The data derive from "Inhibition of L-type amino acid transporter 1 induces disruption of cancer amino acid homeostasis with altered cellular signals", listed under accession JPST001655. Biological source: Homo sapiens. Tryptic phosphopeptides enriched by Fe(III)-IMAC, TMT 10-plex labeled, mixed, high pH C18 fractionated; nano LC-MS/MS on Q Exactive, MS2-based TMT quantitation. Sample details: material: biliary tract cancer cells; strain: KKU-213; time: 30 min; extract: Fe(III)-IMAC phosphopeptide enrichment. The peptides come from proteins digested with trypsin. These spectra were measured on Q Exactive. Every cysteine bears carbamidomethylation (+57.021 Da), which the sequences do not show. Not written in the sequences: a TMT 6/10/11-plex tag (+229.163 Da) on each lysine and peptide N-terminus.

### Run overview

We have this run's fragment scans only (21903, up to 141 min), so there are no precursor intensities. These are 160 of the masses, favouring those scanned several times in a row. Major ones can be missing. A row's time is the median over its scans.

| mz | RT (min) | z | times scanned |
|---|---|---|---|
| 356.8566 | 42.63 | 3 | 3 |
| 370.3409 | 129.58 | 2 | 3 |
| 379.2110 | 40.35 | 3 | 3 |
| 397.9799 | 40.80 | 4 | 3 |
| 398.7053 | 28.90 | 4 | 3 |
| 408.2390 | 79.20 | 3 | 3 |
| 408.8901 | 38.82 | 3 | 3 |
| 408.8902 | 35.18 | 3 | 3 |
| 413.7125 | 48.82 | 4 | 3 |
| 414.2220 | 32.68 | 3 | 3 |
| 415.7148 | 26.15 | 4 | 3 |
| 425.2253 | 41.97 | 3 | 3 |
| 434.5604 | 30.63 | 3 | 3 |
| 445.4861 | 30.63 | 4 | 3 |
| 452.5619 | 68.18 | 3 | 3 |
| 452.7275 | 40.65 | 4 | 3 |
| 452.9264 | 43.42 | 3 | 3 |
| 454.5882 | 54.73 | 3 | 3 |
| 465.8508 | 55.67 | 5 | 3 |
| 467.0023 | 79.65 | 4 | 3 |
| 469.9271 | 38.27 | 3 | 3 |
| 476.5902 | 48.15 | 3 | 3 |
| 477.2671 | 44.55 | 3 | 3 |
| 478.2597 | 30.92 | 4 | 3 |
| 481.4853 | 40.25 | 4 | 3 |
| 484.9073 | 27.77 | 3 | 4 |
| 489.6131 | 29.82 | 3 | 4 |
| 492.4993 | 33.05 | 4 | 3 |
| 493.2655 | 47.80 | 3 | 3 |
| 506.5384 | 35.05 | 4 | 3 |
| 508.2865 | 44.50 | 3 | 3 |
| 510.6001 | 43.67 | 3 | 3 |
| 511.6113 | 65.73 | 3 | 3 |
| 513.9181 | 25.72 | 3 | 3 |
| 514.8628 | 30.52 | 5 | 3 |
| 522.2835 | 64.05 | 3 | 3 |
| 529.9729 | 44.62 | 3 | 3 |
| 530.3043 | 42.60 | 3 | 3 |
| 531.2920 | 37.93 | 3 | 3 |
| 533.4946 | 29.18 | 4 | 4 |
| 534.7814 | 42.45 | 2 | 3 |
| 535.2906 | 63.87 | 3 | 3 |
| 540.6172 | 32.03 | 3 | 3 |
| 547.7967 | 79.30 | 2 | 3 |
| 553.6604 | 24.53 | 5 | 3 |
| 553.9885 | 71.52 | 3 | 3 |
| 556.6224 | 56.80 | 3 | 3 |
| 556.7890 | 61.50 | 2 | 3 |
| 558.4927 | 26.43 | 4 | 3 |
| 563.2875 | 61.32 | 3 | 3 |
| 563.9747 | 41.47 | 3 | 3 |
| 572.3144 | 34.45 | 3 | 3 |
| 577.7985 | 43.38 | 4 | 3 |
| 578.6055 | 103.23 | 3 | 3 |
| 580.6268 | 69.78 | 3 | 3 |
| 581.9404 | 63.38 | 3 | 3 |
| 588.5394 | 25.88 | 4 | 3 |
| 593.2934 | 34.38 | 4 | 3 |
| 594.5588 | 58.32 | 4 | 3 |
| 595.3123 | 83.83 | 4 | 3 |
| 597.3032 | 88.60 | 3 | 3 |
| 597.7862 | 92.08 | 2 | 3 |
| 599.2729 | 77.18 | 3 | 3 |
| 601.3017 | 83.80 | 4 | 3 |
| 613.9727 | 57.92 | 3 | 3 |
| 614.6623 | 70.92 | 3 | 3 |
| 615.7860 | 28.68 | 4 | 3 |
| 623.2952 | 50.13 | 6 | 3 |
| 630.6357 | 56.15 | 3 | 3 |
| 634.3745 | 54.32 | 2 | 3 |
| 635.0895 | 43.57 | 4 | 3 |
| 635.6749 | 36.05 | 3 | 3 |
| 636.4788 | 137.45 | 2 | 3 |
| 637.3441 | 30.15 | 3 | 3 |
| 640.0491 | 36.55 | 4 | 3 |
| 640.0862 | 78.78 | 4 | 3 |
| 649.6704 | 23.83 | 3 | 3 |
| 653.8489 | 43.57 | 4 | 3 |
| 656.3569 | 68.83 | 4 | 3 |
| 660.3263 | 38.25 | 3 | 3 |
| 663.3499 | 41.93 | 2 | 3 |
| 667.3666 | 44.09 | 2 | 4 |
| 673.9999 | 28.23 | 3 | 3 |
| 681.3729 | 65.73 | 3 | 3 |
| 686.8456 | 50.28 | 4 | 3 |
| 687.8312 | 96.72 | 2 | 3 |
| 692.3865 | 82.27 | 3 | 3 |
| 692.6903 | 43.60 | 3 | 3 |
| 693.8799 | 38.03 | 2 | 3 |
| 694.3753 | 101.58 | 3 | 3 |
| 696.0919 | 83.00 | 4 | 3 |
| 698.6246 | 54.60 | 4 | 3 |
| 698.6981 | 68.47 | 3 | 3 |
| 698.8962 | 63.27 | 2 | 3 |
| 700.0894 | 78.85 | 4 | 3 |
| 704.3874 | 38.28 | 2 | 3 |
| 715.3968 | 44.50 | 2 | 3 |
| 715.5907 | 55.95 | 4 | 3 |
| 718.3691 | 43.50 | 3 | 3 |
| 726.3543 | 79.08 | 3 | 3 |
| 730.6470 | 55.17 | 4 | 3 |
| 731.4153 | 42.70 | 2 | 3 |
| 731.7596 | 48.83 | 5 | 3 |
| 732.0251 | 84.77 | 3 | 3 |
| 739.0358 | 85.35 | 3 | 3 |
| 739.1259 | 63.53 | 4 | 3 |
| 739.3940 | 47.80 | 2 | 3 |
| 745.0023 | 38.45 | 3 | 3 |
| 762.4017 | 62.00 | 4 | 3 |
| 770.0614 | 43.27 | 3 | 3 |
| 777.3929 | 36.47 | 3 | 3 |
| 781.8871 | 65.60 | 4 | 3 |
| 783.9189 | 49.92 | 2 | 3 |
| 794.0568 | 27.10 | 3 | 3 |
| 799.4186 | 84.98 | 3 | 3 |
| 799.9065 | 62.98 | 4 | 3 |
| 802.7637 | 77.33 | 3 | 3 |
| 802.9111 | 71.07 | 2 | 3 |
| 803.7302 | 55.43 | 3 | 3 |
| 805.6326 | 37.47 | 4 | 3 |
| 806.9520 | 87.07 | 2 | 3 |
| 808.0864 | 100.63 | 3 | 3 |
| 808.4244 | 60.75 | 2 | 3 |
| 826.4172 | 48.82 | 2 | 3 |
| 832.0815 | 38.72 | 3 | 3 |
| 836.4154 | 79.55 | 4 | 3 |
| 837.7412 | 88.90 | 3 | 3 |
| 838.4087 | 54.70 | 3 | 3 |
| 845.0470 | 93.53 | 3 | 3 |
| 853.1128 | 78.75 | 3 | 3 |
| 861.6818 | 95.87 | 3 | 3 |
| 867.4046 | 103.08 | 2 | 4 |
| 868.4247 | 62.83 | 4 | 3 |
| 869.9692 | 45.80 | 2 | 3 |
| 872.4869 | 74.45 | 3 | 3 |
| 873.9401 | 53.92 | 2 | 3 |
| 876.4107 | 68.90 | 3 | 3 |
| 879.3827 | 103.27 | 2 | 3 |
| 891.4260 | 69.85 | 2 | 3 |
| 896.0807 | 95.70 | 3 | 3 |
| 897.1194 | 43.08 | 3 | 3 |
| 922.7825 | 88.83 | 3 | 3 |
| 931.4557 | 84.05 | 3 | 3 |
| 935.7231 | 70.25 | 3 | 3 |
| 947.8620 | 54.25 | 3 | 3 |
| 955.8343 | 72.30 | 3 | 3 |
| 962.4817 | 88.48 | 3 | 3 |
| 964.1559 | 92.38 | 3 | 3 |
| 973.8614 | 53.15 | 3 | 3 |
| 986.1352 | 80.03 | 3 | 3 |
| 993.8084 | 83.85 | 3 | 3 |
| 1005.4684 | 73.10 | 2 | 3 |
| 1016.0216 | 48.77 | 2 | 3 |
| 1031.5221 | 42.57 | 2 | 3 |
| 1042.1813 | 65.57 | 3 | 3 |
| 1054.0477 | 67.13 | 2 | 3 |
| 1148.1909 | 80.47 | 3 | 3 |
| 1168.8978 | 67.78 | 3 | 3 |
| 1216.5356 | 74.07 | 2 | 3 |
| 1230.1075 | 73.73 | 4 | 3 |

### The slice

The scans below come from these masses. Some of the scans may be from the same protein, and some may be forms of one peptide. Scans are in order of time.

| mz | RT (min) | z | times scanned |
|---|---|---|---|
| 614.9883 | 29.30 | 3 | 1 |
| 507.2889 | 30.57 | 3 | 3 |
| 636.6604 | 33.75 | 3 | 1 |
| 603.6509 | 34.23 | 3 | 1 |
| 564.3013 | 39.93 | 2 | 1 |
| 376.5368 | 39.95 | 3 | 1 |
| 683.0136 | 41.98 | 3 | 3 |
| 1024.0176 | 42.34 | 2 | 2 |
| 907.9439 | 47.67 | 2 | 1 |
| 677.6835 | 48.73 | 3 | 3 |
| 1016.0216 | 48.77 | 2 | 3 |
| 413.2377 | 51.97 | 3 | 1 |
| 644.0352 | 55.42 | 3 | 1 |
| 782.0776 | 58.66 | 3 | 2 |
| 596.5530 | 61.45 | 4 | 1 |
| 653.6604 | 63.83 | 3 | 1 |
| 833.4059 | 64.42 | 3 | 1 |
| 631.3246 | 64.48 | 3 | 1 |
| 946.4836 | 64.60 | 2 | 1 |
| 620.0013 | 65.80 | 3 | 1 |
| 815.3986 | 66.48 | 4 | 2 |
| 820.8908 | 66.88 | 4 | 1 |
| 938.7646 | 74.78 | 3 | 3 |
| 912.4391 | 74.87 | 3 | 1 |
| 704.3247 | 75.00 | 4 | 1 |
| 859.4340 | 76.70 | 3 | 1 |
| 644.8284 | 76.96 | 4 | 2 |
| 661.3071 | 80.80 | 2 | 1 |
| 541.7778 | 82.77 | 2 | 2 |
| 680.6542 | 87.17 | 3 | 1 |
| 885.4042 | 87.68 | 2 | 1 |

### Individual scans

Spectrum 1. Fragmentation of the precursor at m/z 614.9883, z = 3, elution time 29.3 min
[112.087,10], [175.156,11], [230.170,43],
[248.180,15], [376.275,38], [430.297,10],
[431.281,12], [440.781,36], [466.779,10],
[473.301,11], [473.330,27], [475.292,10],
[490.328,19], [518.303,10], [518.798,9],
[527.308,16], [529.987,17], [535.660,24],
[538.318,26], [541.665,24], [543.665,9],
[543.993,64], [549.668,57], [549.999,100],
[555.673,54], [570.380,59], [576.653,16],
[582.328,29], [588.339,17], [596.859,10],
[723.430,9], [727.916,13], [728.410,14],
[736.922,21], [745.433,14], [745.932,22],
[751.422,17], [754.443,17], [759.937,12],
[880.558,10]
Marked peaks:
imm R-17 112.087
cleaved tag 230.170
y1 376.275
y6(2+) 440.781
b2 473.301
y2 473.330
y7-98(2+) 475.292
y3 570.380
p-98(3+) 582.328
y6 880.558
Top hit: SRS[Phospho]RS[Phospho]PGRPPK
Estimated probability: 60%
Alternatives: S[Phospho]RSRS[Phospho]PGRPPK 35%

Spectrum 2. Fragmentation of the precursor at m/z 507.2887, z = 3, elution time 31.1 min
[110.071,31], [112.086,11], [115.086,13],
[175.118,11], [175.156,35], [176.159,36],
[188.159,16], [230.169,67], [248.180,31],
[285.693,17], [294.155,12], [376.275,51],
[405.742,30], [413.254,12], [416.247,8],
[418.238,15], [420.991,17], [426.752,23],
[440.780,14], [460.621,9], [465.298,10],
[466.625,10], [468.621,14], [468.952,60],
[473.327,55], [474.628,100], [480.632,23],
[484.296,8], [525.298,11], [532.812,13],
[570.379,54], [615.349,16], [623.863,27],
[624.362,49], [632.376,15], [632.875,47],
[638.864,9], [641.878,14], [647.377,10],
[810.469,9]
Marked peaks:
imm R-17 112.086
cleaved tag 230.169
y3(2+) 285.693
y1 376.275
b6-98(2+) 426.752
y6(2+) 440.780
y2 473.327
p-98(3+) 474.628
y7(2+) 484.296
y3 570.379
Top hit: S[Phospho]RSPGRPPK
Estimated probability: 85%
Alternatives: SRS[Phospho]PGRPPK 15%

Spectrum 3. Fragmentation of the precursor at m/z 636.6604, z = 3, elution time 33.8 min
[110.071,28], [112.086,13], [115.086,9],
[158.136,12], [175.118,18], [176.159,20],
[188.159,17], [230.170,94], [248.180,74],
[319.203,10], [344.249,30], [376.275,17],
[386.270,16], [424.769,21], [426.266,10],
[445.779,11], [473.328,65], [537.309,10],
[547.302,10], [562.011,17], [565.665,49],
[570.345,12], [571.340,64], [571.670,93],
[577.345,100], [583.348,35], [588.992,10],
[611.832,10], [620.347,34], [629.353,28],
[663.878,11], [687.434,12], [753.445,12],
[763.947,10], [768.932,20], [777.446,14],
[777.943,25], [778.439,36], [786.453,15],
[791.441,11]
Marked peaks:
imm R-17 112.086
cleaved tag 230.170
b4(2+) 319.203
y1 376.275
b1 386.270
b2-17 426.266
b6(2+) 445.779
y2 473.328
b9-98(2+) 537.309
y6-98 753.445
Top hit: RGPPPRS[Phospho]GGPS[Phospho]PK
Estimated probability: 90%

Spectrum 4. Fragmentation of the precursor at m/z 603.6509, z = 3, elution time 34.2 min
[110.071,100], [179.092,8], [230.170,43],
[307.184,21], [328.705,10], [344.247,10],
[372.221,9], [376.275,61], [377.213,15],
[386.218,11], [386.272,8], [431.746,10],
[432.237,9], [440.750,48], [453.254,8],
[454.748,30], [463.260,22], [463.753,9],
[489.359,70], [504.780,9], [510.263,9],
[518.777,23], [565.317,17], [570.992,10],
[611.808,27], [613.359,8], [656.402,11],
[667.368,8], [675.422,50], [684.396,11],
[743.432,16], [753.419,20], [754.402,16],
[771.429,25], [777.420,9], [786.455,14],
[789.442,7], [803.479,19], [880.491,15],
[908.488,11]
Marked peaks:
imm H 110.071
cleaved tag 230.170
b4-98(2+) 307.184
y1 376.275
b6-98(2+) 386.218
b1 386.272
b7-98(2+) 454.748
y2 489.359
b8-98(2+) 518.777
p-98(3+) 570.992
b10-98(2+) 611.808
b4-98 613.359
y4 675.422
b5-98 684.396
b6-98 771.429
y5-17 786.455
y5 803.479
b7-98 908.488
Top hit: RSAS[Phospho]ASHQADIK
Estimated probability: 55%
Alternatives: RS[Phospho]ASASHQADIK 40%

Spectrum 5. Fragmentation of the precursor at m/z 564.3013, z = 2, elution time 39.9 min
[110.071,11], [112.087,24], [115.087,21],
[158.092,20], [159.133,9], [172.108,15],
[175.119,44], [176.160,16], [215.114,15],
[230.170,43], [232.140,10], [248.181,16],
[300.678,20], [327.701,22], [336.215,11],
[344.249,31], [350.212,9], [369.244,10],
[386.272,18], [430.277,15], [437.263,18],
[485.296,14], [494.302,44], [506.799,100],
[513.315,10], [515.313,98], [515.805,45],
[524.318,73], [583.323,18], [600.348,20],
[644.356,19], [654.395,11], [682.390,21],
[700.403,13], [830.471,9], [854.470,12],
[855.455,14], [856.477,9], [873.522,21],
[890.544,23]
Marked peaks:
imm R-17 112.087
y1-17 158.092
y1 175.119
y2-17 215.114
cleaved tag 230.170
y2 232.140
b4-98(2+) 350.212
b1 386.272
y4 430.277
y5-98 513.315
p-98(2+) 515.313
b3-98 600.348
y6-98 644.356
Top hit: RMT[Phospho]VVGR
Estimated probability: 99%

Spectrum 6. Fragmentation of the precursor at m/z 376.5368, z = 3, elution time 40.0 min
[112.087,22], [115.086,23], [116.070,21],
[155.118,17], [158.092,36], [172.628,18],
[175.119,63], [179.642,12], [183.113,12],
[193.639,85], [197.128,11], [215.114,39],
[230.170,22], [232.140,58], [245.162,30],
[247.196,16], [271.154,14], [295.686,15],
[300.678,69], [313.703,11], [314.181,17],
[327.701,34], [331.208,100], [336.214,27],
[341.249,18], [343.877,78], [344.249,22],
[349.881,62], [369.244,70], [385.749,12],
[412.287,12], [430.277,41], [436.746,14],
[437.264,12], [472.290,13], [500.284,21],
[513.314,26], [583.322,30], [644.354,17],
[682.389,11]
The same neutral mass as scan 5, in a different charge state and at about the same time. The peaks in common include scan 5's y1, y2 and y4.
Marked peaks:
imm R-17 112.087
y1-17 158.092
y1 175.119
b1(2+) 193.639
y2-17 215.114
cleaved tag 230.170
y2 232.140
b3-98(2+) 300.678
y3-17 314.181
y3 331.208
p-98(3+) 343.877
y4 430.277
b2-17 500.284
y5-98 513.314
y6-98 644.354
Top hit: RMT[Phospho]VVGR
Estimated probability: 99%

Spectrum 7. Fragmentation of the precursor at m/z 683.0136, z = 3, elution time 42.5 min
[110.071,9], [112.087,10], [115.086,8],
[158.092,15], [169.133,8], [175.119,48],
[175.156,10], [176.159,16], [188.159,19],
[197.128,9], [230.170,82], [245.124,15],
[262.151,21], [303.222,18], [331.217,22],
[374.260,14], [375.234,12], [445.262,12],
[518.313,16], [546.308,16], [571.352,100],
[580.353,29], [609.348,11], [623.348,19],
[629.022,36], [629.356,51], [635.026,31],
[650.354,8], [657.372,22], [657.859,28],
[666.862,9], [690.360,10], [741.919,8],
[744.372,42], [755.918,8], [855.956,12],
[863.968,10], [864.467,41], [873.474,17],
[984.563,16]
Marked peaks:
imm R-17 112.087
y1-17 158.092
y1 175.119
cleaved tag 230.170
y2-17 245.124
y2 262.151
a1 303.222
b1 331.217
y3 375.234
b2 445.262
a3 518.313
b3 546.308
y5 571.352
p-98(3+) 650.354
b5-64 744.372
Top hit: TNTM[Oxidation]N[Deamidated]GS[Phospho]KSPVISR
Estimated probability: 50%
Alternatives: TNTM[Oxidation]NGSKS[Phospho]PVISR with an M+1 precursor 20%; anything else 30%

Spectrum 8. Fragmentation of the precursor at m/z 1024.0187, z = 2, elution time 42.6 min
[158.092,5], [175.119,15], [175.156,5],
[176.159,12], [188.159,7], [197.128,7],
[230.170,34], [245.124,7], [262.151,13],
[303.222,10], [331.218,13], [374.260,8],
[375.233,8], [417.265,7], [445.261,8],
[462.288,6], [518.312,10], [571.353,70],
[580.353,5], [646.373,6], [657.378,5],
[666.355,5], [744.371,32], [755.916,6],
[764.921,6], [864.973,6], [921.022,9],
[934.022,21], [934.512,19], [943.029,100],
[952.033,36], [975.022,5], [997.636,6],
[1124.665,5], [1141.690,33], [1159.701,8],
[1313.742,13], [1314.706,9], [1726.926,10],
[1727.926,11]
Marked peaks:
y1-17 158.092
y1 175.119
cleaved tag 230.170
y2-17 245.124
y2 262.151
a1 303.222
b1 331.218
y3 375.233
a2 417.265
b2 445.261
y5 571.353
y9(2+) 580.353
p-98(2+) 975.022
y7-18 997.636
y9-18 1141.690
y9 1159.701
Top hit: TNT[Phospho]M[Oxidation]N[Deamidated]GSKSPVISR
Estimated probability: 70%
Alternatives: TNTM[Oxidation]NGSKS[Phospho]PVISR with an M+1 precursor 10%; anything else 20%

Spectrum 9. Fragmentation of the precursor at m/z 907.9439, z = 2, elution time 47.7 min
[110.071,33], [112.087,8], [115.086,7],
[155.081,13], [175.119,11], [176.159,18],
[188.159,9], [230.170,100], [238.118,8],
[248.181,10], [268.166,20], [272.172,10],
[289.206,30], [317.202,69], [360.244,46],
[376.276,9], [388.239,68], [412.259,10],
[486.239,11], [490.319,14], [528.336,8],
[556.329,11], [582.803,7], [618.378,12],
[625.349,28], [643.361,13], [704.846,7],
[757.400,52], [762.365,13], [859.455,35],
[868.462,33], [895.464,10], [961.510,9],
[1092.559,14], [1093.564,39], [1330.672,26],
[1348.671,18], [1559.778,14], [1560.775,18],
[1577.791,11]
Marked peaks:
imm H 110.071
imm R-17 112.087
internal PG 155.081
y1 175.119
cleaved tag 230.170
internal PGL 268.166
y2 272.172
a1 289.206
b1 317.202
a2 360.244
b2 388.239
internal PGLMS 486.239
a4 528.336
b4 556.329
b5-98 625.349
y7 757.400
y10 1092.559
Top hit: SAPAS[Phospho]PTHPGLMSPR
Estimated probability: 80%
Alternatives: SAPASPT[Phospho]HPGLMSPR 15%

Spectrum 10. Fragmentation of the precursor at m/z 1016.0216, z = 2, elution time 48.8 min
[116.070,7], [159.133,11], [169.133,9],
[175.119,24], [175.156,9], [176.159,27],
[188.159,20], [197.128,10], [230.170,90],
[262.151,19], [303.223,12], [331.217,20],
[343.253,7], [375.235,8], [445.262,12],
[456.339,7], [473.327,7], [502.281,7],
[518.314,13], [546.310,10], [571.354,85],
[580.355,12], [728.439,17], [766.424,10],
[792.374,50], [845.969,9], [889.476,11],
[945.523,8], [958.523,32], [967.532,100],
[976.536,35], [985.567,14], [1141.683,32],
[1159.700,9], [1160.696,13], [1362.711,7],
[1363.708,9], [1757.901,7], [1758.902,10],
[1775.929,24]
Marked peaks:
y1 175.119
cleaved tag 230.170
y2 262.151
a1 303.223
b1 331.217
y3 375.235
b2 445.262
y5 571.354
y9(2+) 580.355
y9-18 1141.683
y9 1159.700
b9-98 1362.711
b9-98 M+1 1363.708
Top hit: TNT[Phospho]MN[Deamidated]GSKSPVISR
Estimated probability: 70%
Alternatives: TNTMNGSKS[Phospho]PVISR with an M+1 precursor 10%; anything else 20%

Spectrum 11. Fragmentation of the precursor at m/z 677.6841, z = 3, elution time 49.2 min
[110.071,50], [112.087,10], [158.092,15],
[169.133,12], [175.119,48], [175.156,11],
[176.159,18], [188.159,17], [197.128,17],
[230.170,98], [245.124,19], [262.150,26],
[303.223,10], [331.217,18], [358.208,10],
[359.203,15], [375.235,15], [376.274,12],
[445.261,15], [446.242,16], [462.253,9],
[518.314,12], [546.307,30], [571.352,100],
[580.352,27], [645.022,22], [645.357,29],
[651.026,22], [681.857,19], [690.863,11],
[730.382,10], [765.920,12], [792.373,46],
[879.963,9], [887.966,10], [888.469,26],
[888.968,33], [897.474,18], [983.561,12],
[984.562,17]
Marked peaks:
imm R-17 112.087
y1-17 158.092
internal PV-28 169.133
y1 175.119
internal PV 197.128
cleaved tag 230.170
y2-17 245.124
y2 262.150
a1 303.223
b1 331.217
y3-17 358.208
y3 375.235
b2 445.261
a3 518.314
b3 546.307
y5 571.352
p-98(3+) 645.022
p-98(3+) M+1 645.357
b9-98(2+) 681.857
b10-98(2+) 730.382
b5 792.373
Top hit: TNTMN[Deamidated]GS[Phospho]KSPVISR
Estimated probability: 85%
Alternatives: anything else 15%

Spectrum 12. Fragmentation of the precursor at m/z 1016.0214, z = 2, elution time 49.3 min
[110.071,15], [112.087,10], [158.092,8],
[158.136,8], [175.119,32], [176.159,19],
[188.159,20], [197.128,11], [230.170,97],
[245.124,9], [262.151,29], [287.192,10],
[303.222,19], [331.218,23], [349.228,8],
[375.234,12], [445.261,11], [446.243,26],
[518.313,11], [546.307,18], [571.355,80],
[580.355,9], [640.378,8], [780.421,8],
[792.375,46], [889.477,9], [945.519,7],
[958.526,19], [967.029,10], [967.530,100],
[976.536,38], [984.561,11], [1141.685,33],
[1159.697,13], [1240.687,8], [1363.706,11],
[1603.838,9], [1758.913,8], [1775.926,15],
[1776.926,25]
The same neutral mass as scan 11, at another charge and at about the same time. Recurring here: scan 11's b1, b2, b3, b5, y1, y2, y3 and y5.
Marked peaks:
imm R-17 112.087
y1-17 158.092
y1 175.119
internal PV 197.128
cleaved tag 230.170
y2-17 245.124
y2 262.151
a1 303.222
b1 331.218
y3 375.234
b2 445.261
a3 518.313
b3 546.307
y5 571.355
y6-18 640.378
b5 792.375
p-98(2+) 967.029
y9-98 1141.685
Top hit: TNTMN[Deamidated]GS[Phospho]KSPVISR
Estimated probability: 90%

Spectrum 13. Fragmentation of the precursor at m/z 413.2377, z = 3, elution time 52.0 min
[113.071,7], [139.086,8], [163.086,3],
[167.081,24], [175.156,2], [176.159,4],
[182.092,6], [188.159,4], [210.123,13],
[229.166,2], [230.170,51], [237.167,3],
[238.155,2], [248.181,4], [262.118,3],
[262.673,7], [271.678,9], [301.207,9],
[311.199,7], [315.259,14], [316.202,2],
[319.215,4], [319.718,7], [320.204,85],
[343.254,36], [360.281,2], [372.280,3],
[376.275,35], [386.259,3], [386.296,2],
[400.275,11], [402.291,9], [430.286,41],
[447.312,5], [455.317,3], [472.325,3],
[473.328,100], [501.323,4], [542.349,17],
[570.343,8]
Marked peaks:
cleaved tag 230.170
y2(2+) 237.167
a1 315.259
y4-98(2+) 320.204
b1 343.254
y1 376.275
a2 402.291
b2 430.286
y2-18 455.317
y2 473.328
b3 501.323
b4-98 570.343
Top hit: LSAS[Phospho]PPK
Estimated probability: 95%
Alternatives: LSAPS[Phospho]PK 5%

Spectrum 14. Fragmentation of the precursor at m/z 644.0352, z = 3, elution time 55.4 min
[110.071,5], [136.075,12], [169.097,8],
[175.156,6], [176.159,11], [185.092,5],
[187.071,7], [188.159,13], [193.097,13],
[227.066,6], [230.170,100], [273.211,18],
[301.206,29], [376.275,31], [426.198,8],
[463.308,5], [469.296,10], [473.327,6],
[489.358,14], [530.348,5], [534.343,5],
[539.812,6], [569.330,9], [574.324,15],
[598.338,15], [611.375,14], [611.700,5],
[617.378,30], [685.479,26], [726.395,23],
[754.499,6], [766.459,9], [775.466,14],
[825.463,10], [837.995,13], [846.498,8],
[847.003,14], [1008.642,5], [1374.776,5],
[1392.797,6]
Marked peaks:
internal PA 169.097
cleaved tag 230.170
a1 273.211
b1 301.206
y1 376.275
internal PAEQ 426.198
b3 469.296
y2 489.358
b8(2+) 539.812
b9-98(2+) 574.324
b4 598.338
p-98(3+) 611.375
y4 685.479
b5 726.395
y5-98 754.499
y12-98(2+) 766.459
b6 825.463
Top hit: APAEQVPRS[Phospho]PVIK
Estimated probability: 99%

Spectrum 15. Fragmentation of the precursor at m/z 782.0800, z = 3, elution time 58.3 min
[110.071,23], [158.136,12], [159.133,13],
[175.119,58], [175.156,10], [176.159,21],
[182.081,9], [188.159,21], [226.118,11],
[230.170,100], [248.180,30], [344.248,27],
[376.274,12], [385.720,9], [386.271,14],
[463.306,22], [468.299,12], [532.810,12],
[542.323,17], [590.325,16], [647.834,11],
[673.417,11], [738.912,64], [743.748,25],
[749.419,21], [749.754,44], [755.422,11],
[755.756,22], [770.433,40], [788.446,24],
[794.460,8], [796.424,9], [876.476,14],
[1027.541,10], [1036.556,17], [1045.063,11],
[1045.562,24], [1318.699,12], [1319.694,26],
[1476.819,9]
Marked peaks:
y1 175.119
cleaved tag 230.170
b5-98(2+) 385.720
b1 386.271
b3-98 542.323
y12(2+) 738.912
p-98(3+) 749.419
p-98(3+) M+1 749.754
b5-98 770.433
y13(2+) 796.424
y8 876.476
y12 1476.819
Top hit: RSS[Phospho]LN[Deamidated]GKGESSLTALER
Estimated probability: 70%
Alternatives: anything else 30%

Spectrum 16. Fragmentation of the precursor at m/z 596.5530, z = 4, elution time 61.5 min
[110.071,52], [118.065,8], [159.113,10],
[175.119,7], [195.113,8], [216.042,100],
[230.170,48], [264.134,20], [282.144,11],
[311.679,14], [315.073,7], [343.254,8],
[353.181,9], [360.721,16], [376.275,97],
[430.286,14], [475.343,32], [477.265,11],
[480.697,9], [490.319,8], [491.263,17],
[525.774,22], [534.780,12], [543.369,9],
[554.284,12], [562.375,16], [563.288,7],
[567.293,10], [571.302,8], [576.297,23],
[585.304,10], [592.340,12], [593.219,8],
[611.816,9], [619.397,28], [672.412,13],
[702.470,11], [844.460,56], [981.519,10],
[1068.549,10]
Marked peaks:
imm H 110.071
internal PP 195.113
cleaved tag 230.170
internal PPS-18 264.134
internal PPS 282.144
b1 343.254
internal PPSA 353.181
y1 376.275
b2 430.286
y2 475.343
b7(2+) 491.263
b8-18(2+) 525.774
b8(2+) 534.780
b3 543.369
y3 562.375
b9-98(2+) 576.297
y4 619.397
b4 672.412
b6 844.460
b7 981.519
b8 1068.549
Top hit: LSLEGDHST[Phospho]PPSAYGSVK
Estimated probability: 65%
Alternatives: LSLEGDHSTPPS[Phospho]AYGSVK 20%; LSLEGDHSTPPSAY[Phospho]GSVK 10%

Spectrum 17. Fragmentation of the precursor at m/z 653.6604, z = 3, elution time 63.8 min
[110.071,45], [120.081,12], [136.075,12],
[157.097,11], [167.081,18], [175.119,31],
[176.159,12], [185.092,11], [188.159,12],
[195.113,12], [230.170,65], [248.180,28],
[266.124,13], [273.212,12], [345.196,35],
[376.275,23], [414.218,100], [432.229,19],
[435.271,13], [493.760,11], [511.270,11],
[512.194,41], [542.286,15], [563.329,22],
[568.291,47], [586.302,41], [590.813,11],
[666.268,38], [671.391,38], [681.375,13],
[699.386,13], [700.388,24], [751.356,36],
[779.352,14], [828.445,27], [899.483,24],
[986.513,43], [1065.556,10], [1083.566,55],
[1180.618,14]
Marked peaks:
imm H 110.071
imm F 120.081
internal PS-28 157.097
internal PS-18 167.081
y1 175.119
internal PS 185.092
internal PP 195.113
cleaved tag 230.170
internal HQ 266.124
b1 345.196
b2-98 414.218
y3 435.271
y9(2+) 493.760
b3-98 511.270
b2 512.194
y10(2+) 542.286
y4 563.329
b4-98 568.291
y11(2+) 590.813
b4 666.268
b5-98 681.375
y5 700.388
a5 751.356
b5 779.352
y7 828.445
y8 899.483
y9 986.513
y10-18 1065.556
y10 1083.566
y11 1180.618
Top hit: DS[Phospho]PGIPPSAGAHQLFR
Estimated probability: 99%

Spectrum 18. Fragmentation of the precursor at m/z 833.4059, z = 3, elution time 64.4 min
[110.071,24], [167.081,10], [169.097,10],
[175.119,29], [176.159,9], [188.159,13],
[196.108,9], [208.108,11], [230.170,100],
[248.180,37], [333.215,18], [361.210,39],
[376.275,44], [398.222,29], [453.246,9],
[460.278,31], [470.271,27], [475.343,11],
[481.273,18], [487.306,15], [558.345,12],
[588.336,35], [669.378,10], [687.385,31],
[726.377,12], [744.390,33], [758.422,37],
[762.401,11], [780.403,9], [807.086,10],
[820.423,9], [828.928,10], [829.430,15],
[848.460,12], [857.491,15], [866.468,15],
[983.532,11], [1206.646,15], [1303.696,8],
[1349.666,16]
Marked peaks:
y1 175.119
cleaved tag 230.170
a1 333.215
b1 361.210
b2 460.278
y5(2+) 481.273
b3 588.336
b5-98 744.390
y11(2+) 780.403
y12-17(2+) 820.423
y12(2+) 828.928
y12(2+) M+1 829.430
y9 1349.666
Top hit: MVQSS[Phospho]PPISGEDNKWER
Estimated probability: 80%
Alternatives: MVQS[Phospho]SPPISGEDNKWER 10%

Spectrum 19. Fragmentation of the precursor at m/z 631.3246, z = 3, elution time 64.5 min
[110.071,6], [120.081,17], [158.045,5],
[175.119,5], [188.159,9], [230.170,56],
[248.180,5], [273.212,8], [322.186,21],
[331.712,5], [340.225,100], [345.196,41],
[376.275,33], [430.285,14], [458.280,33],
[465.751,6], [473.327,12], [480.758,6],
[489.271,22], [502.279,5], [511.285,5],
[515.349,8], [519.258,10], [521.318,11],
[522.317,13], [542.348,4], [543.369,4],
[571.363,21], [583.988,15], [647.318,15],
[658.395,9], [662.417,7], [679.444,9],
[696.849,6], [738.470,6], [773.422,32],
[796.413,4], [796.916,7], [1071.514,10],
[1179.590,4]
Marked peaks:
imm F 120.081
cleaved tag 230.170
y3-17(2+) 331.712
y3(2+) 340.225
b1 345.196
y1 376.275
a2 430.285
b2 458.280
y7-98(2+) 511.285
y2-17 515.349
a3 543.369
b3 571.363
b4 658.395
y3-17 662.417
y3 679.444
b5 773.422
Top hit: DIISDTS[Phospho]GDFRK
Estimated probability: 55%
Alternatives: DIISDT[Phospho]SGDFRK 40%

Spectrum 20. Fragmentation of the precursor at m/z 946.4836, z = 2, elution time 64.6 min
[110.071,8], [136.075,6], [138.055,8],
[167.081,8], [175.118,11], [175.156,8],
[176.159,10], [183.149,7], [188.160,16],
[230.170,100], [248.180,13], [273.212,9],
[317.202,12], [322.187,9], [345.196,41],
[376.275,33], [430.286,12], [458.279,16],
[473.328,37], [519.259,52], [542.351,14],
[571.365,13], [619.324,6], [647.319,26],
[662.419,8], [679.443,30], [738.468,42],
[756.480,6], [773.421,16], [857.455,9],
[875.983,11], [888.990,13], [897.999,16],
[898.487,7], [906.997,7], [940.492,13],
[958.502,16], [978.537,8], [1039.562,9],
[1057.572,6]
Marked peaks:
cleaved tag 230.170
a1 317.202
b1 345.196
y1 376.275
a2 430.286
b2 458.279
b3 571.365
y3-17 662.419
y3 679.443
b5 773.421
Top hit: DIISDT[Phospho]SGDFRK
Estimated probability: 40%
Alternatives: DIIS[Phospho]DTSGDFRK 35%; DIISDTS[Phospho]GDFRK 20%

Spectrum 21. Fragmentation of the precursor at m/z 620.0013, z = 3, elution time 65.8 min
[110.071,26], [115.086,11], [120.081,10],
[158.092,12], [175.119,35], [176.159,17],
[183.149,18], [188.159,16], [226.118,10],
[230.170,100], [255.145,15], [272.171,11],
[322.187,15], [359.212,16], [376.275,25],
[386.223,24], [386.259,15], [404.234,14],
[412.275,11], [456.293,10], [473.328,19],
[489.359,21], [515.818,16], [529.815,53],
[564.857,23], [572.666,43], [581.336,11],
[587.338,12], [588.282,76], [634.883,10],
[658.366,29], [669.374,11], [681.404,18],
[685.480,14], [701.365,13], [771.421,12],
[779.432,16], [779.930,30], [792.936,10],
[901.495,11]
Marked peaks:
imm F 120.081
y1-17 158.092
y1 175.119
cleaved tag 230.170
y2 322.187
b1 359.212
b5(2+) 529.815
p-98(3+) 587.338
b3 588.282
b7(2+) 634.883
b4 701.365
Top hit: ENDIKPLTS[Phospho]FR
Estimated probability: 75%
Alternatives: ENDIKPLT[Phospho]SFR 25%

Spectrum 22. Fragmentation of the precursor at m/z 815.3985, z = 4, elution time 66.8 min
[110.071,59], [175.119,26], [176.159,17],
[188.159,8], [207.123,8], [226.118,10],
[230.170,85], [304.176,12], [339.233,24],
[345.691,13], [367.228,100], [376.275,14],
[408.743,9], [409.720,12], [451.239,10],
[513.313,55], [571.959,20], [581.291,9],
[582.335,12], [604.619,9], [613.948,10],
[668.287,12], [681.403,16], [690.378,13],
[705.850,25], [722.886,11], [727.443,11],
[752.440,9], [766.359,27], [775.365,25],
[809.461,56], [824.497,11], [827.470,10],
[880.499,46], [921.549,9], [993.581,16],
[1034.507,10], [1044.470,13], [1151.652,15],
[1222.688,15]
Marked peaks:
imm H 110.071
y1 175.119
internal PGA 226.118
cleaved tag 230.170
a1 339.233
b4(2+) 345.691
b1 367.228
b5(2+) 409.720
b6-18(2+) 451.239
y5 513.313
y6-98 582.335
y7-98 681.403
b4 690.378
y8-98 752.440
y9-98 809.461
y10-98 880.499
y11-98 993.581
y13-98 1151.652
y14-98 1222.688
Top hit: HPPEQTNGVHT[Phospho]PPHVASALAGAVS[Phospho]PGALR with an M+1 precursor
Estimated probability: 45%
Alternatives: HPPEQT[Phospho]NGVHTPPHVASALAGAVS[Phospho]PGALR with an M+1 precursor 45%

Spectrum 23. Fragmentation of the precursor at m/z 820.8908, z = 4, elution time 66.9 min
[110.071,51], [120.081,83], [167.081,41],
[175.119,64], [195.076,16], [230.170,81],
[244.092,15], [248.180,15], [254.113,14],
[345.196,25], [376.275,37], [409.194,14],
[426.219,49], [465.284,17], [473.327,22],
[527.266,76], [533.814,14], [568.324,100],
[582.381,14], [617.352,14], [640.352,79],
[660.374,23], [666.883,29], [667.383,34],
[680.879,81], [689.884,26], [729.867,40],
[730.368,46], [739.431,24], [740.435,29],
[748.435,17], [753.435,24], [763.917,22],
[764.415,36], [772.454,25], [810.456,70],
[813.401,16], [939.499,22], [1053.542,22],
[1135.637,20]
Marked peaks:
imm H 110.071
imm F 120.081
y1 175.119
cleaved tag 230.170
internal NE 244.092
b1 345.196
y4-17 409.194
y4 426.219
b6(2+) 465.284
y5 527.266
b7(2+) 533.814
b8-98(2+) 568.324
y6 640.352
b4 660.374
b10-98(2+) 680.879
b10(2+) 729.867
b10(2+) M+1 730.368
y7 753.435
y8 810.456
b12-17(2+) 813.401
y9 939.499
y10 1053.542
b8-98 1135.637
Top hit: DTTLIRHS[Phospho]PQPSPSSS[Phospho]FNEGLLTGGHR
Estimated probability: 25%
Alternatives: DTTLIRHS[Phospho]PQPSPSS[Phospho]SFNEGLLTGGHR 25%; DTTLIRHS[Phospho]PQPS[Phospho]PSSSFNEGLLTGGHR 25%; DTTLIRHS[Phospho]PQPSPS[Phospho]SSFNEGLLTGGHR 20%

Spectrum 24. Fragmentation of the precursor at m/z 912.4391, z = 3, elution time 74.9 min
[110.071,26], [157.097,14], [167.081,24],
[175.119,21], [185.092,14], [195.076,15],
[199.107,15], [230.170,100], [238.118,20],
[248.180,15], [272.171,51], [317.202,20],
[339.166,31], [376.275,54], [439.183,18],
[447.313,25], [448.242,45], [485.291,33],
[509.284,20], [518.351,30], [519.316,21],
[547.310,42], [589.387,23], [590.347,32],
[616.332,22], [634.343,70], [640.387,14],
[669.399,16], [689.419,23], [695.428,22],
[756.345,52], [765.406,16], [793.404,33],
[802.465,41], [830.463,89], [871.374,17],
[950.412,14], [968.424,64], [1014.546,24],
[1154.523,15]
Marked peaks:
y1 175.119
cleaved tag 230.170
y2 272.171
b1 317.202
b2 448.242
y5-98 509.284
a3 519.316
b3 547.310
b4-18 616.332
b4 634.343
y7-98 756.345
a6 802.465
b6 830.463
b8 1014.546
Top hit: SMVSPVPSPTGTISVPNSCPAS[Phospho]PR with an M+1 precursor
Estimated probability: 80%
Alternatives: anything else 20%

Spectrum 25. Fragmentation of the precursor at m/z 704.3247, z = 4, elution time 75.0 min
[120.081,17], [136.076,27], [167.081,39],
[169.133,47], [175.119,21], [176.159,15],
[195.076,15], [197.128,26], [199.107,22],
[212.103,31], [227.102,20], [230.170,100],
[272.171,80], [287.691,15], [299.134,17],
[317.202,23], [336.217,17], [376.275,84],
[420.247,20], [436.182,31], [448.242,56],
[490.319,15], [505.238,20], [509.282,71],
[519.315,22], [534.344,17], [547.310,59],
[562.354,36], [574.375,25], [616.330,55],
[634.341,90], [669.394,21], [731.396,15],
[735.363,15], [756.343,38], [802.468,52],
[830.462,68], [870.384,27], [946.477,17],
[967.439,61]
Marked peaks:
internal PV-28 169.133
y1 175.119
internal PV 197.128
internal PT 199.107
internal PN 212.103
cleaved tag 230.170
y2 272.171
internal PNS 299.134
b1 317.202
a2 420.247
b2 448.242
y5-98 509.282
a3 519.315
b3 547.310
b4-18 616.330
b4 634.341
b5 731.396
y7-98 756.343
a6 802.468
b6 830.462
y8-98 870.384
y9-98 967.439
Top hit: SMVSPVPS[Phospho]PTGTISVPNSCPAS[Phospho]PR
Estimated probability: 70%
Alternatives: SMVSPVPSPTGTIS[Phospho]VPNSCPAS[Phospho]PR 15%; SMVSPVPSPTGT[Phospho]ISVPNSCPAS[Phospho]PR 10%; SMVSPVPSPT[Phospho]GTISVPNSCPAS[Phospho]PR 5%

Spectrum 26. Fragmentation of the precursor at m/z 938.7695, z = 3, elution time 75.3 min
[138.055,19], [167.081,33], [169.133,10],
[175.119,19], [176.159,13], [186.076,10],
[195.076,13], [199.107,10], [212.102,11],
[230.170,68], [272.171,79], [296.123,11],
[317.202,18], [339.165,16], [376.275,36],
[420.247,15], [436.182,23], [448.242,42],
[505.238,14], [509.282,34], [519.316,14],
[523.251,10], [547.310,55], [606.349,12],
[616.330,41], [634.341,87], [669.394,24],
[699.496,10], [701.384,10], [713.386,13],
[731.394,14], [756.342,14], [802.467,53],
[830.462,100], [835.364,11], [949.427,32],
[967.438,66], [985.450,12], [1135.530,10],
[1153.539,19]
Marked peaks:
y1 175.119
internal PT 199.107
internal PN 212.102
cleaved tag 230.170
y2 272.171
b1 317.202
a2 420.247
b2 448.242
y5-98 509.282
a3 519.316
b3 547.310
a4 606.349
b4-18 616.330
b4 634.341
b5-18 713.386
b5 731.394
y7-98 756.342
a6 802.467
b6 830.462
y9-98 967.438
y11-98 1153.539
Top hit: SMVSPVPS[Phospho]PTGTISVPNSCPAS[Phospho]PR
Estimated probability: 85%
Alternatives: SMVSPVPSPT[Phospho]GTISVPNSCPAS[Phospho]PR 5%; SMVSPVPSPTGT[Phospho]ISVPNSCPAS[Phospho]PR 5%

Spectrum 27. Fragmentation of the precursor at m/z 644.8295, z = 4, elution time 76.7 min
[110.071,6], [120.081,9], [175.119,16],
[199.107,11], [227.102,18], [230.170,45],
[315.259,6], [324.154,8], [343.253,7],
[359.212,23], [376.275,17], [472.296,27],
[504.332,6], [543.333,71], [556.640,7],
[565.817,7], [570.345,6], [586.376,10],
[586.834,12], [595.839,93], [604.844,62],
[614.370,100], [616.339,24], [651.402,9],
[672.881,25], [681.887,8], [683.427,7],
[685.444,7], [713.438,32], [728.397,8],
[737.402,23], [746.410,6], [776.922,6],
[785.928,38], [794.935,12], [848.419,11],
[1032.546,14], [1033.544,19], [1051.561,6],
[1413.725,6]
Marked peaks:
imm F 120.081
cleaved tag 230.170
internal PPE 324.154
b1 359.212
y1 376.275
b2 472.296
y2 504.332
b3 543.333
a4 586.376
b4 614.370
y3 651.402
a5 685.444
b5 713.438
Top hit: ELAAVPPELT[Phospho]GSRQS[Phospho]FQK
Estimated probability: 35%
Alternatives: ELAAVPPELTGS[Phospho]RQS[Phospho]FQK 30%; ELAAVPPELT[Phospho]GS[Phospho]RQSFQK 20%

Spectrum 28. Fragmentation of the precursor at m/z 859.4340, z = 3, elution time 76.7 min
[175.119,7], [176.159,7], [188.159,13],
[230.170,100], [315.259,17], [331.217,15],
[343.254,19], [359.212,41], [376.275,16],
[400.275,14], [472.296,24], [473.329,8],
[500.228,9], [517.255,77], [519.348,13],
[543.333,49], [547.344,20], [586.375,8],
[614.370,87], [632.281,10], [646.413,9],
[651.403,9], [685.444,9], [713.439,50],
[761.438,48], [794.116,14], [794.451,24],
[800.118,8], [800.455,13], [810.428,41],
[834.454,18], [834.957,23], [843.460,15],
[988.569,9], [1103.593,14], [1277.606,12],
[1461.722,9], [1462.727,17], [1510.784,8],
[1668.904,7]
Marked peaks:
cleaved tag 230.170
a1 331.217
b1 359.212
y1 376.275
b2 472.296
b3 543.333
a4 586.375
b4 614.370
y3 651.403
a5 685.444
b5 713.439
Top hit: ELAAVPPELTGS[Phospho]RQS[Phospho]FQK
Estimated probability: 45%
Alternatives: ELAAVPPELT[Phospho]GSRQS[Phospho]FQK 30%; ELAAVPPELT[Phospho]GS[Phospho]RQSFQK 10%

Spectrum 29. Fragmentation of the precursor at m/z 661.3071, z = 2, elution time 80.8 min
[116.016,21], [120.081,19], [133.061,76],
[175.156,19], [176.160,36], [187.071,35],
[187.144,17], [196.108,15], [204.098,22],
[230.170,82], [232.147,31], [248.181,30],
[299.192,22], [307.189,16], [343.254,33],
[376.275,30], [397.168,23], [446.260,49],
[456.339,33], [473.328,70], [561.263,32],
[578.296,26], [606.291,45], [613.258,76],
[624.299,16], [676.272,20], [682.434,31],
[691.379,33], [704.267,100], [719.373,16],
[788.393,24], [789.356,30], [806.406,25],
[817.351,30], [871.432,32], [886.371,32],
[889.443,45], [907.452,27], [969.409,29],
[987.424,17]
Marked peaks:
imm F 120.081
y1 133.061
y2-17 187.071
y2 204.098
cleaved tag 230.170
b1 397.168
b2-98 446.260
b3-98 606.291
a3 676.272
b3 704.267
b4-98 719.373
a4 789.356
b5-98 806.406
b4 817.351
b5-18 886.371
b6-98 907.452
b6-18 987.424
Top hit: S[Phospho]FCISTLAN
Estimated probability: 99%

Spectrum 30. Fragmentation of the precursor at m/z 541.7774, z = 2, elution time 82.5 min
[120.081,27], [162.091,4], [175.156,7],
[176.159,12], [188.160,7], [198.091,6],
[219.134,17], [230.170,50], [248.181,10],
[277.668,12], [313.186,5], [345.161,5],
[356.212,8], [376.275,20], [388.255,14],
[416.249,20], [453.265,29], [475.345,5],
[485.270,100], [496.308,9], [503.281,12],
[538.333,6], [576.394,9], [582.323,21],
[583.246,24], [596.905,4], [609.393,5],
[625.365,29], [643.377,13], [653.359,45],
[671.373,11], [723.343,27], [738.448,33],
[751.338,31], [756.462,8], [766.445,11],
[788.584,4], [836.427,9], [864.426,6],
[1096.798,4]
Marked peaks:
y2 219.134
cleaved tag 230.170
a1 388.255
b1 416.249
b2-98 485.270
b3-98 582.323
b2 583.246
b4-98 653.359
a4 723.343
b4 751.338
b5-98 766.445
a5 836.427
b5 864.426
Top hit: WS[Phospho]PAIIS
Estimated probability: 99%

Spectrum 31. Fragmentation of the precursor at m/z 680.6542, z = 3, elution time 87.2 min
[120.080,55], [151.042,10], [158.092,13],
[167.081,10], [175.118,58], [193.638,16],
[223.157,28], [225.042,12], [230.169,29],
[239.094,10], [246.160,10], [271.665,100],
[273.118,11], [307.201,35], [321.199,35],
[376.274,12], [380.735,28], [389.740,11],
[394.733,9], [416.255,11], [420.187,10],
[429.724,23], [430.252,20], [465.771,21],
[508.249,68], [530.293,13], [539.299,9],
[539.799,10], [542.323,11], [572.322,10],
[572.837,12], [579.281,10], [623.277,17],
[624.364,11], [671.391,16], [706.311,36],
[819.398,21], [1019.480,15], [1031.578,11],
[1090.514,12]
Marked peaks:
imm F 120.080
y1-17 158.092
y1 175.118
b1(2+) 193.638
cleaved tag 230.169
b3-98(2+) 271.665
y2-17 273.118
b4-98(2+) 321.199
b5-98(2+) 394.733
y3-17 420.187
b6-98(2+) 430.252
b7-98(2+) 465.771
y4 508.249
b8-98(2+) 530.293
b3-98 542.323
b8(2+) 579.281
y5 623.277
y6-64 706.311
y7-64 819.398
y9-64 1019.480
y10-64 1090.514
Top hit: RSS[Phospho]VFAAEIM[Oxidation]DAFDR
Estimated probability: 85%
Alternatives: RS[Phospho]SVFAAEIM[Oxidation]DAFDR 15%

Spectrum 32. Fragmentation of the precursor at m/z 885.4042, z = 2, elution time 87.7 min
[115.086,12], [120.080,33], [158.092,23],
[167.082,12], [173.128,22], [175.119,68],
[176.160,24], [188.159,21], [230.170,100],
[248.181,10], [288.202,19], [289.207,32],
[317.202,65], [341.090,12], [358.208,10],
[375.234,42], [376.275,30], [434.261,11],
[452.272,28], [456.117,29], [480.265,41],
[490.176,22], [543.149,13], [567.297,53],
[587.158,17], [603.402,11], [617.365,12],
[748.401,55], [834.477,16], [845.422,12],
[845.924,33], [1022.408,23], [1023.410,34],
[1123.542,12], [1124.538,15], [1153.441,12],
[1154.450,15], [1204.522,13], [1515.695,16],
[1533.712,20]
Marked peaks:
y1-17 158.092
y1 175.119
cleaved tag 230.170
y2 288.202
a1 289.207
b1 317.202
internal PY[Phospho] 341.090
y3-17 358.208
y3 375.234
a2 452.272
internal PY[Phospho]D 456.117
b2 480.265
internal SPY[Phospho]D 543.149
b3 567.297
internal PY[Phospho]DM 587.158
y5 617.365
y6 748.401
y7-18 845.422
b6 1022.408
b7 1153.441
b7 M+1 1154.450
Top hit: SYSPY[Phospho]DMLESIR
Estimated probability: 85%
Alternatives: SYS[Phospho]PYDMLESIR 15%

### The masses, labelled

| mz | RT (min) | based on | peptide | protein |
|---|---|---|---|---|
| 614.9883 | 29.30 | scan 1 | SRS[Phospho]RS[Phospho]PGRPPK (site uncertain) | LBR |
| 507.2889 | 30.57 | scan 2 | S[Phospho]RSPGRPPK (site uncertain) | LBR |
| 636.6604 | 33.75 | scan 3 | RGPPPRS[Phospho]GGPS[Phospho]PK | RBMXL1 |
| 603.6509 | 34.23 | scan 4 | RSAS[Phospho]ASHQADIK (site uncertain) | LBR |
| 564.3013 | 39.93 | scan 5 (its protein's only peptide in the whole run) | RMT[Phospho]VVGR | FAF2 (rests on one peptide) |
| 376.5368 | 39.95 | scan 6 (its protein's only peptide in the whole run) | RMT[Phospho]VVGR | FAF2 (rests on one peptide) |
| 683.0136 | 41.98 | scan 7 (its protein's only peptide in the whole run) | TNTM[Oxidation]N[Deamidated]GS[Phospho]KSPVISR (only a guess) | ENAH, if the peptide is right (rests on one peptide) |
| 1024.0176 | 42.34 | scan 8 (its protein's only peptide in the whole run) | TNT[Phospho]M[Oxidation]N[Deamidated]GSKSPVISR (uncertain) | ENAH, if the peptide is right (rests on one peptide) |
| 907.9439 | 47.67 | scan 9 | SAPAS[Phospho]PTHPGLMSPR (site uncertain) | FOXK1 |
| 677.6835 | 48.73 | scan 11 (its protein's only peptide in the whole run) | TNTMN[Deamidated]GS[Phospho]KSPVISR | ENAH (rests on one peptide) |
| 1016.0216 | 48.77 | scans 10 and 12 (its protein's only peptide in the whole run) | TNTMN[Deamidated]GS[Phospho]KSPVISR | ENAH (rests on one peptide) |
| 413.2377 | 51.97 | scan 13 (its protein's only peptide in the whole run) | LSAS[Phospho]PPK | USP33 (rests on one peptide) |
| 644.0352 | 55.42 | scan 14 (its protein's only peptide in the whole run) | APAEQVPRS[Phospho]PVIK | PWWP2B (rests on one peptide) |
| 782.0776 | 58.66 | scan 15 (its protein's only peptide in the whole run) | RSS[Phospho]LN[Deamidated]GKGESSLTALER (uncertain) | CDCA2, if the peptide is right (rests on one peptide) |
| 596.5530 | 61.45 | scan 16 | LSLEGDHST[Phospho]PPSAYGSVK (site uncertain) | ANXA2 (or a close relative) |
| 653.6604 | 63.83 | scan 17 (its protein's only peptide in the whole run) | DS[Phospho]PGIPPSAGAHQLFR | RPS6KA1 (rests on one peptide) |
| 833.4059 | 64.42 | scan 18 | MVQSS[Phospho]PPISGEDNKWER (site uncertain) | CCDC88A |
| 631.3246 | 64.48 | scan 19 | DIISDTS[Phospho]GDFRK (site uncertain) | ANXA2 (or a close relative) |
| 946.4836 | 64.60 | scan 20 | DIISDT[Phospho]SGDFRK (site uncertain) | ANXA2 (or a close relative) |
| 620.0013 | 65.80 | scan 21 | ENDIKPLTS[Phospho]FR (site uncertain) | LBR |
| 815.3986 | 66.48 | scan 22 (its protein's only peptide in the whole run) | HPPEQTNGVHT[Phospho]PPHVASALAGAVS[Phospho]PGALR with an M+1 precursor (site uncertain) | FBXO42 (rests on one peptide) |
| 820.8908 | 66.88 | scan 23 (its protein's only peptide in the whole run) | DTTLIRHS[Phospho]PQPSPSSS[Phospho]FNEGLLTGGHR (site uncertain) | AMOTL2 (rests on one peptide) |
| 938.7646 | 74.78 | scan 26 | SMVSPVPS[Phospho]PTGTISVPNSCPAS[Phospho]PR (site uncertain) | FOXK1 |
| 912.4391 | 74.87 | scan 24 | SMVSPVPSPTGTISVPNSCPAS[Phospho]PR with an M+1 precursor (uncertain) | FOXK1, if the peptide is right |
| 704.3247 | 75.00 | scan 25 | SMVSPVPS[Phospho]PTGTISVPNSCPAS[Phospho]PR (site uncertain) | FOXK1 |
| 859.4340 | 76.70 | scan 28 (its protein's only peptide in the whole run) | ELAAVPPELTGS[Phospho]RQS[Phospho]FQK (site uncertain) | DVL1 (or a close relative) (rests on one peptide) |
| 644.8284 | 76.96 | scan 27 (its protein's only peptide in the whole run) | ELAAVPPELT[Phospho]GSRQS[Phospho]FQK (site uncertain) | DVL1 (or a close relative) (rests on one peptide) |
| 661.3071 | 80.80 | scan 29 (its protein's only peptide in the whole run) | S[Phospho]FCISTLAN | CDCA2 (rests on one peptide) |
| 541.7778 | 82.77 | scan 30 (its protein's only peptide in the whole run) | WS[Phospho]PAIIS | CCNY (rests on one peptide) |
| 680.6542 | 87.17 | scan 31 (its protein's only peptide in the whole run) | RSS[Phospho]VFAAEIM[Oxidation]DAFDR (site uncertain) | BOK (rests on one peptide) |
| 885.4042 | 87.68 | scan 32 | SYSPY[Phospho]DMLESIR (site uncertain) | ANXA2 (or a close relative) |

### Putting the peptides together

- Scans 1, 2, 4 and 21: 4 peptides of Delta(14)-sterol reductase LBR (LBR, Q14739). These scans cover residues 51-61, 82-92 and 96-107 of its 615 residues.
- Scans 9, 25 and 26: 2 peptides of Forkhead box protein K1 (FOXK1, P85037). These scans cover residues 236-259 and 416-430 of its 733 residues. Scan 24 may belong here too.
- Scans 16, 19, 20 and 32: 3 peptides of Annexin A2 (ANXA2, P07355). These scans cover residues 11-28, 158-169 and 234-245 of its 339 residues. Each could also come from a close relative.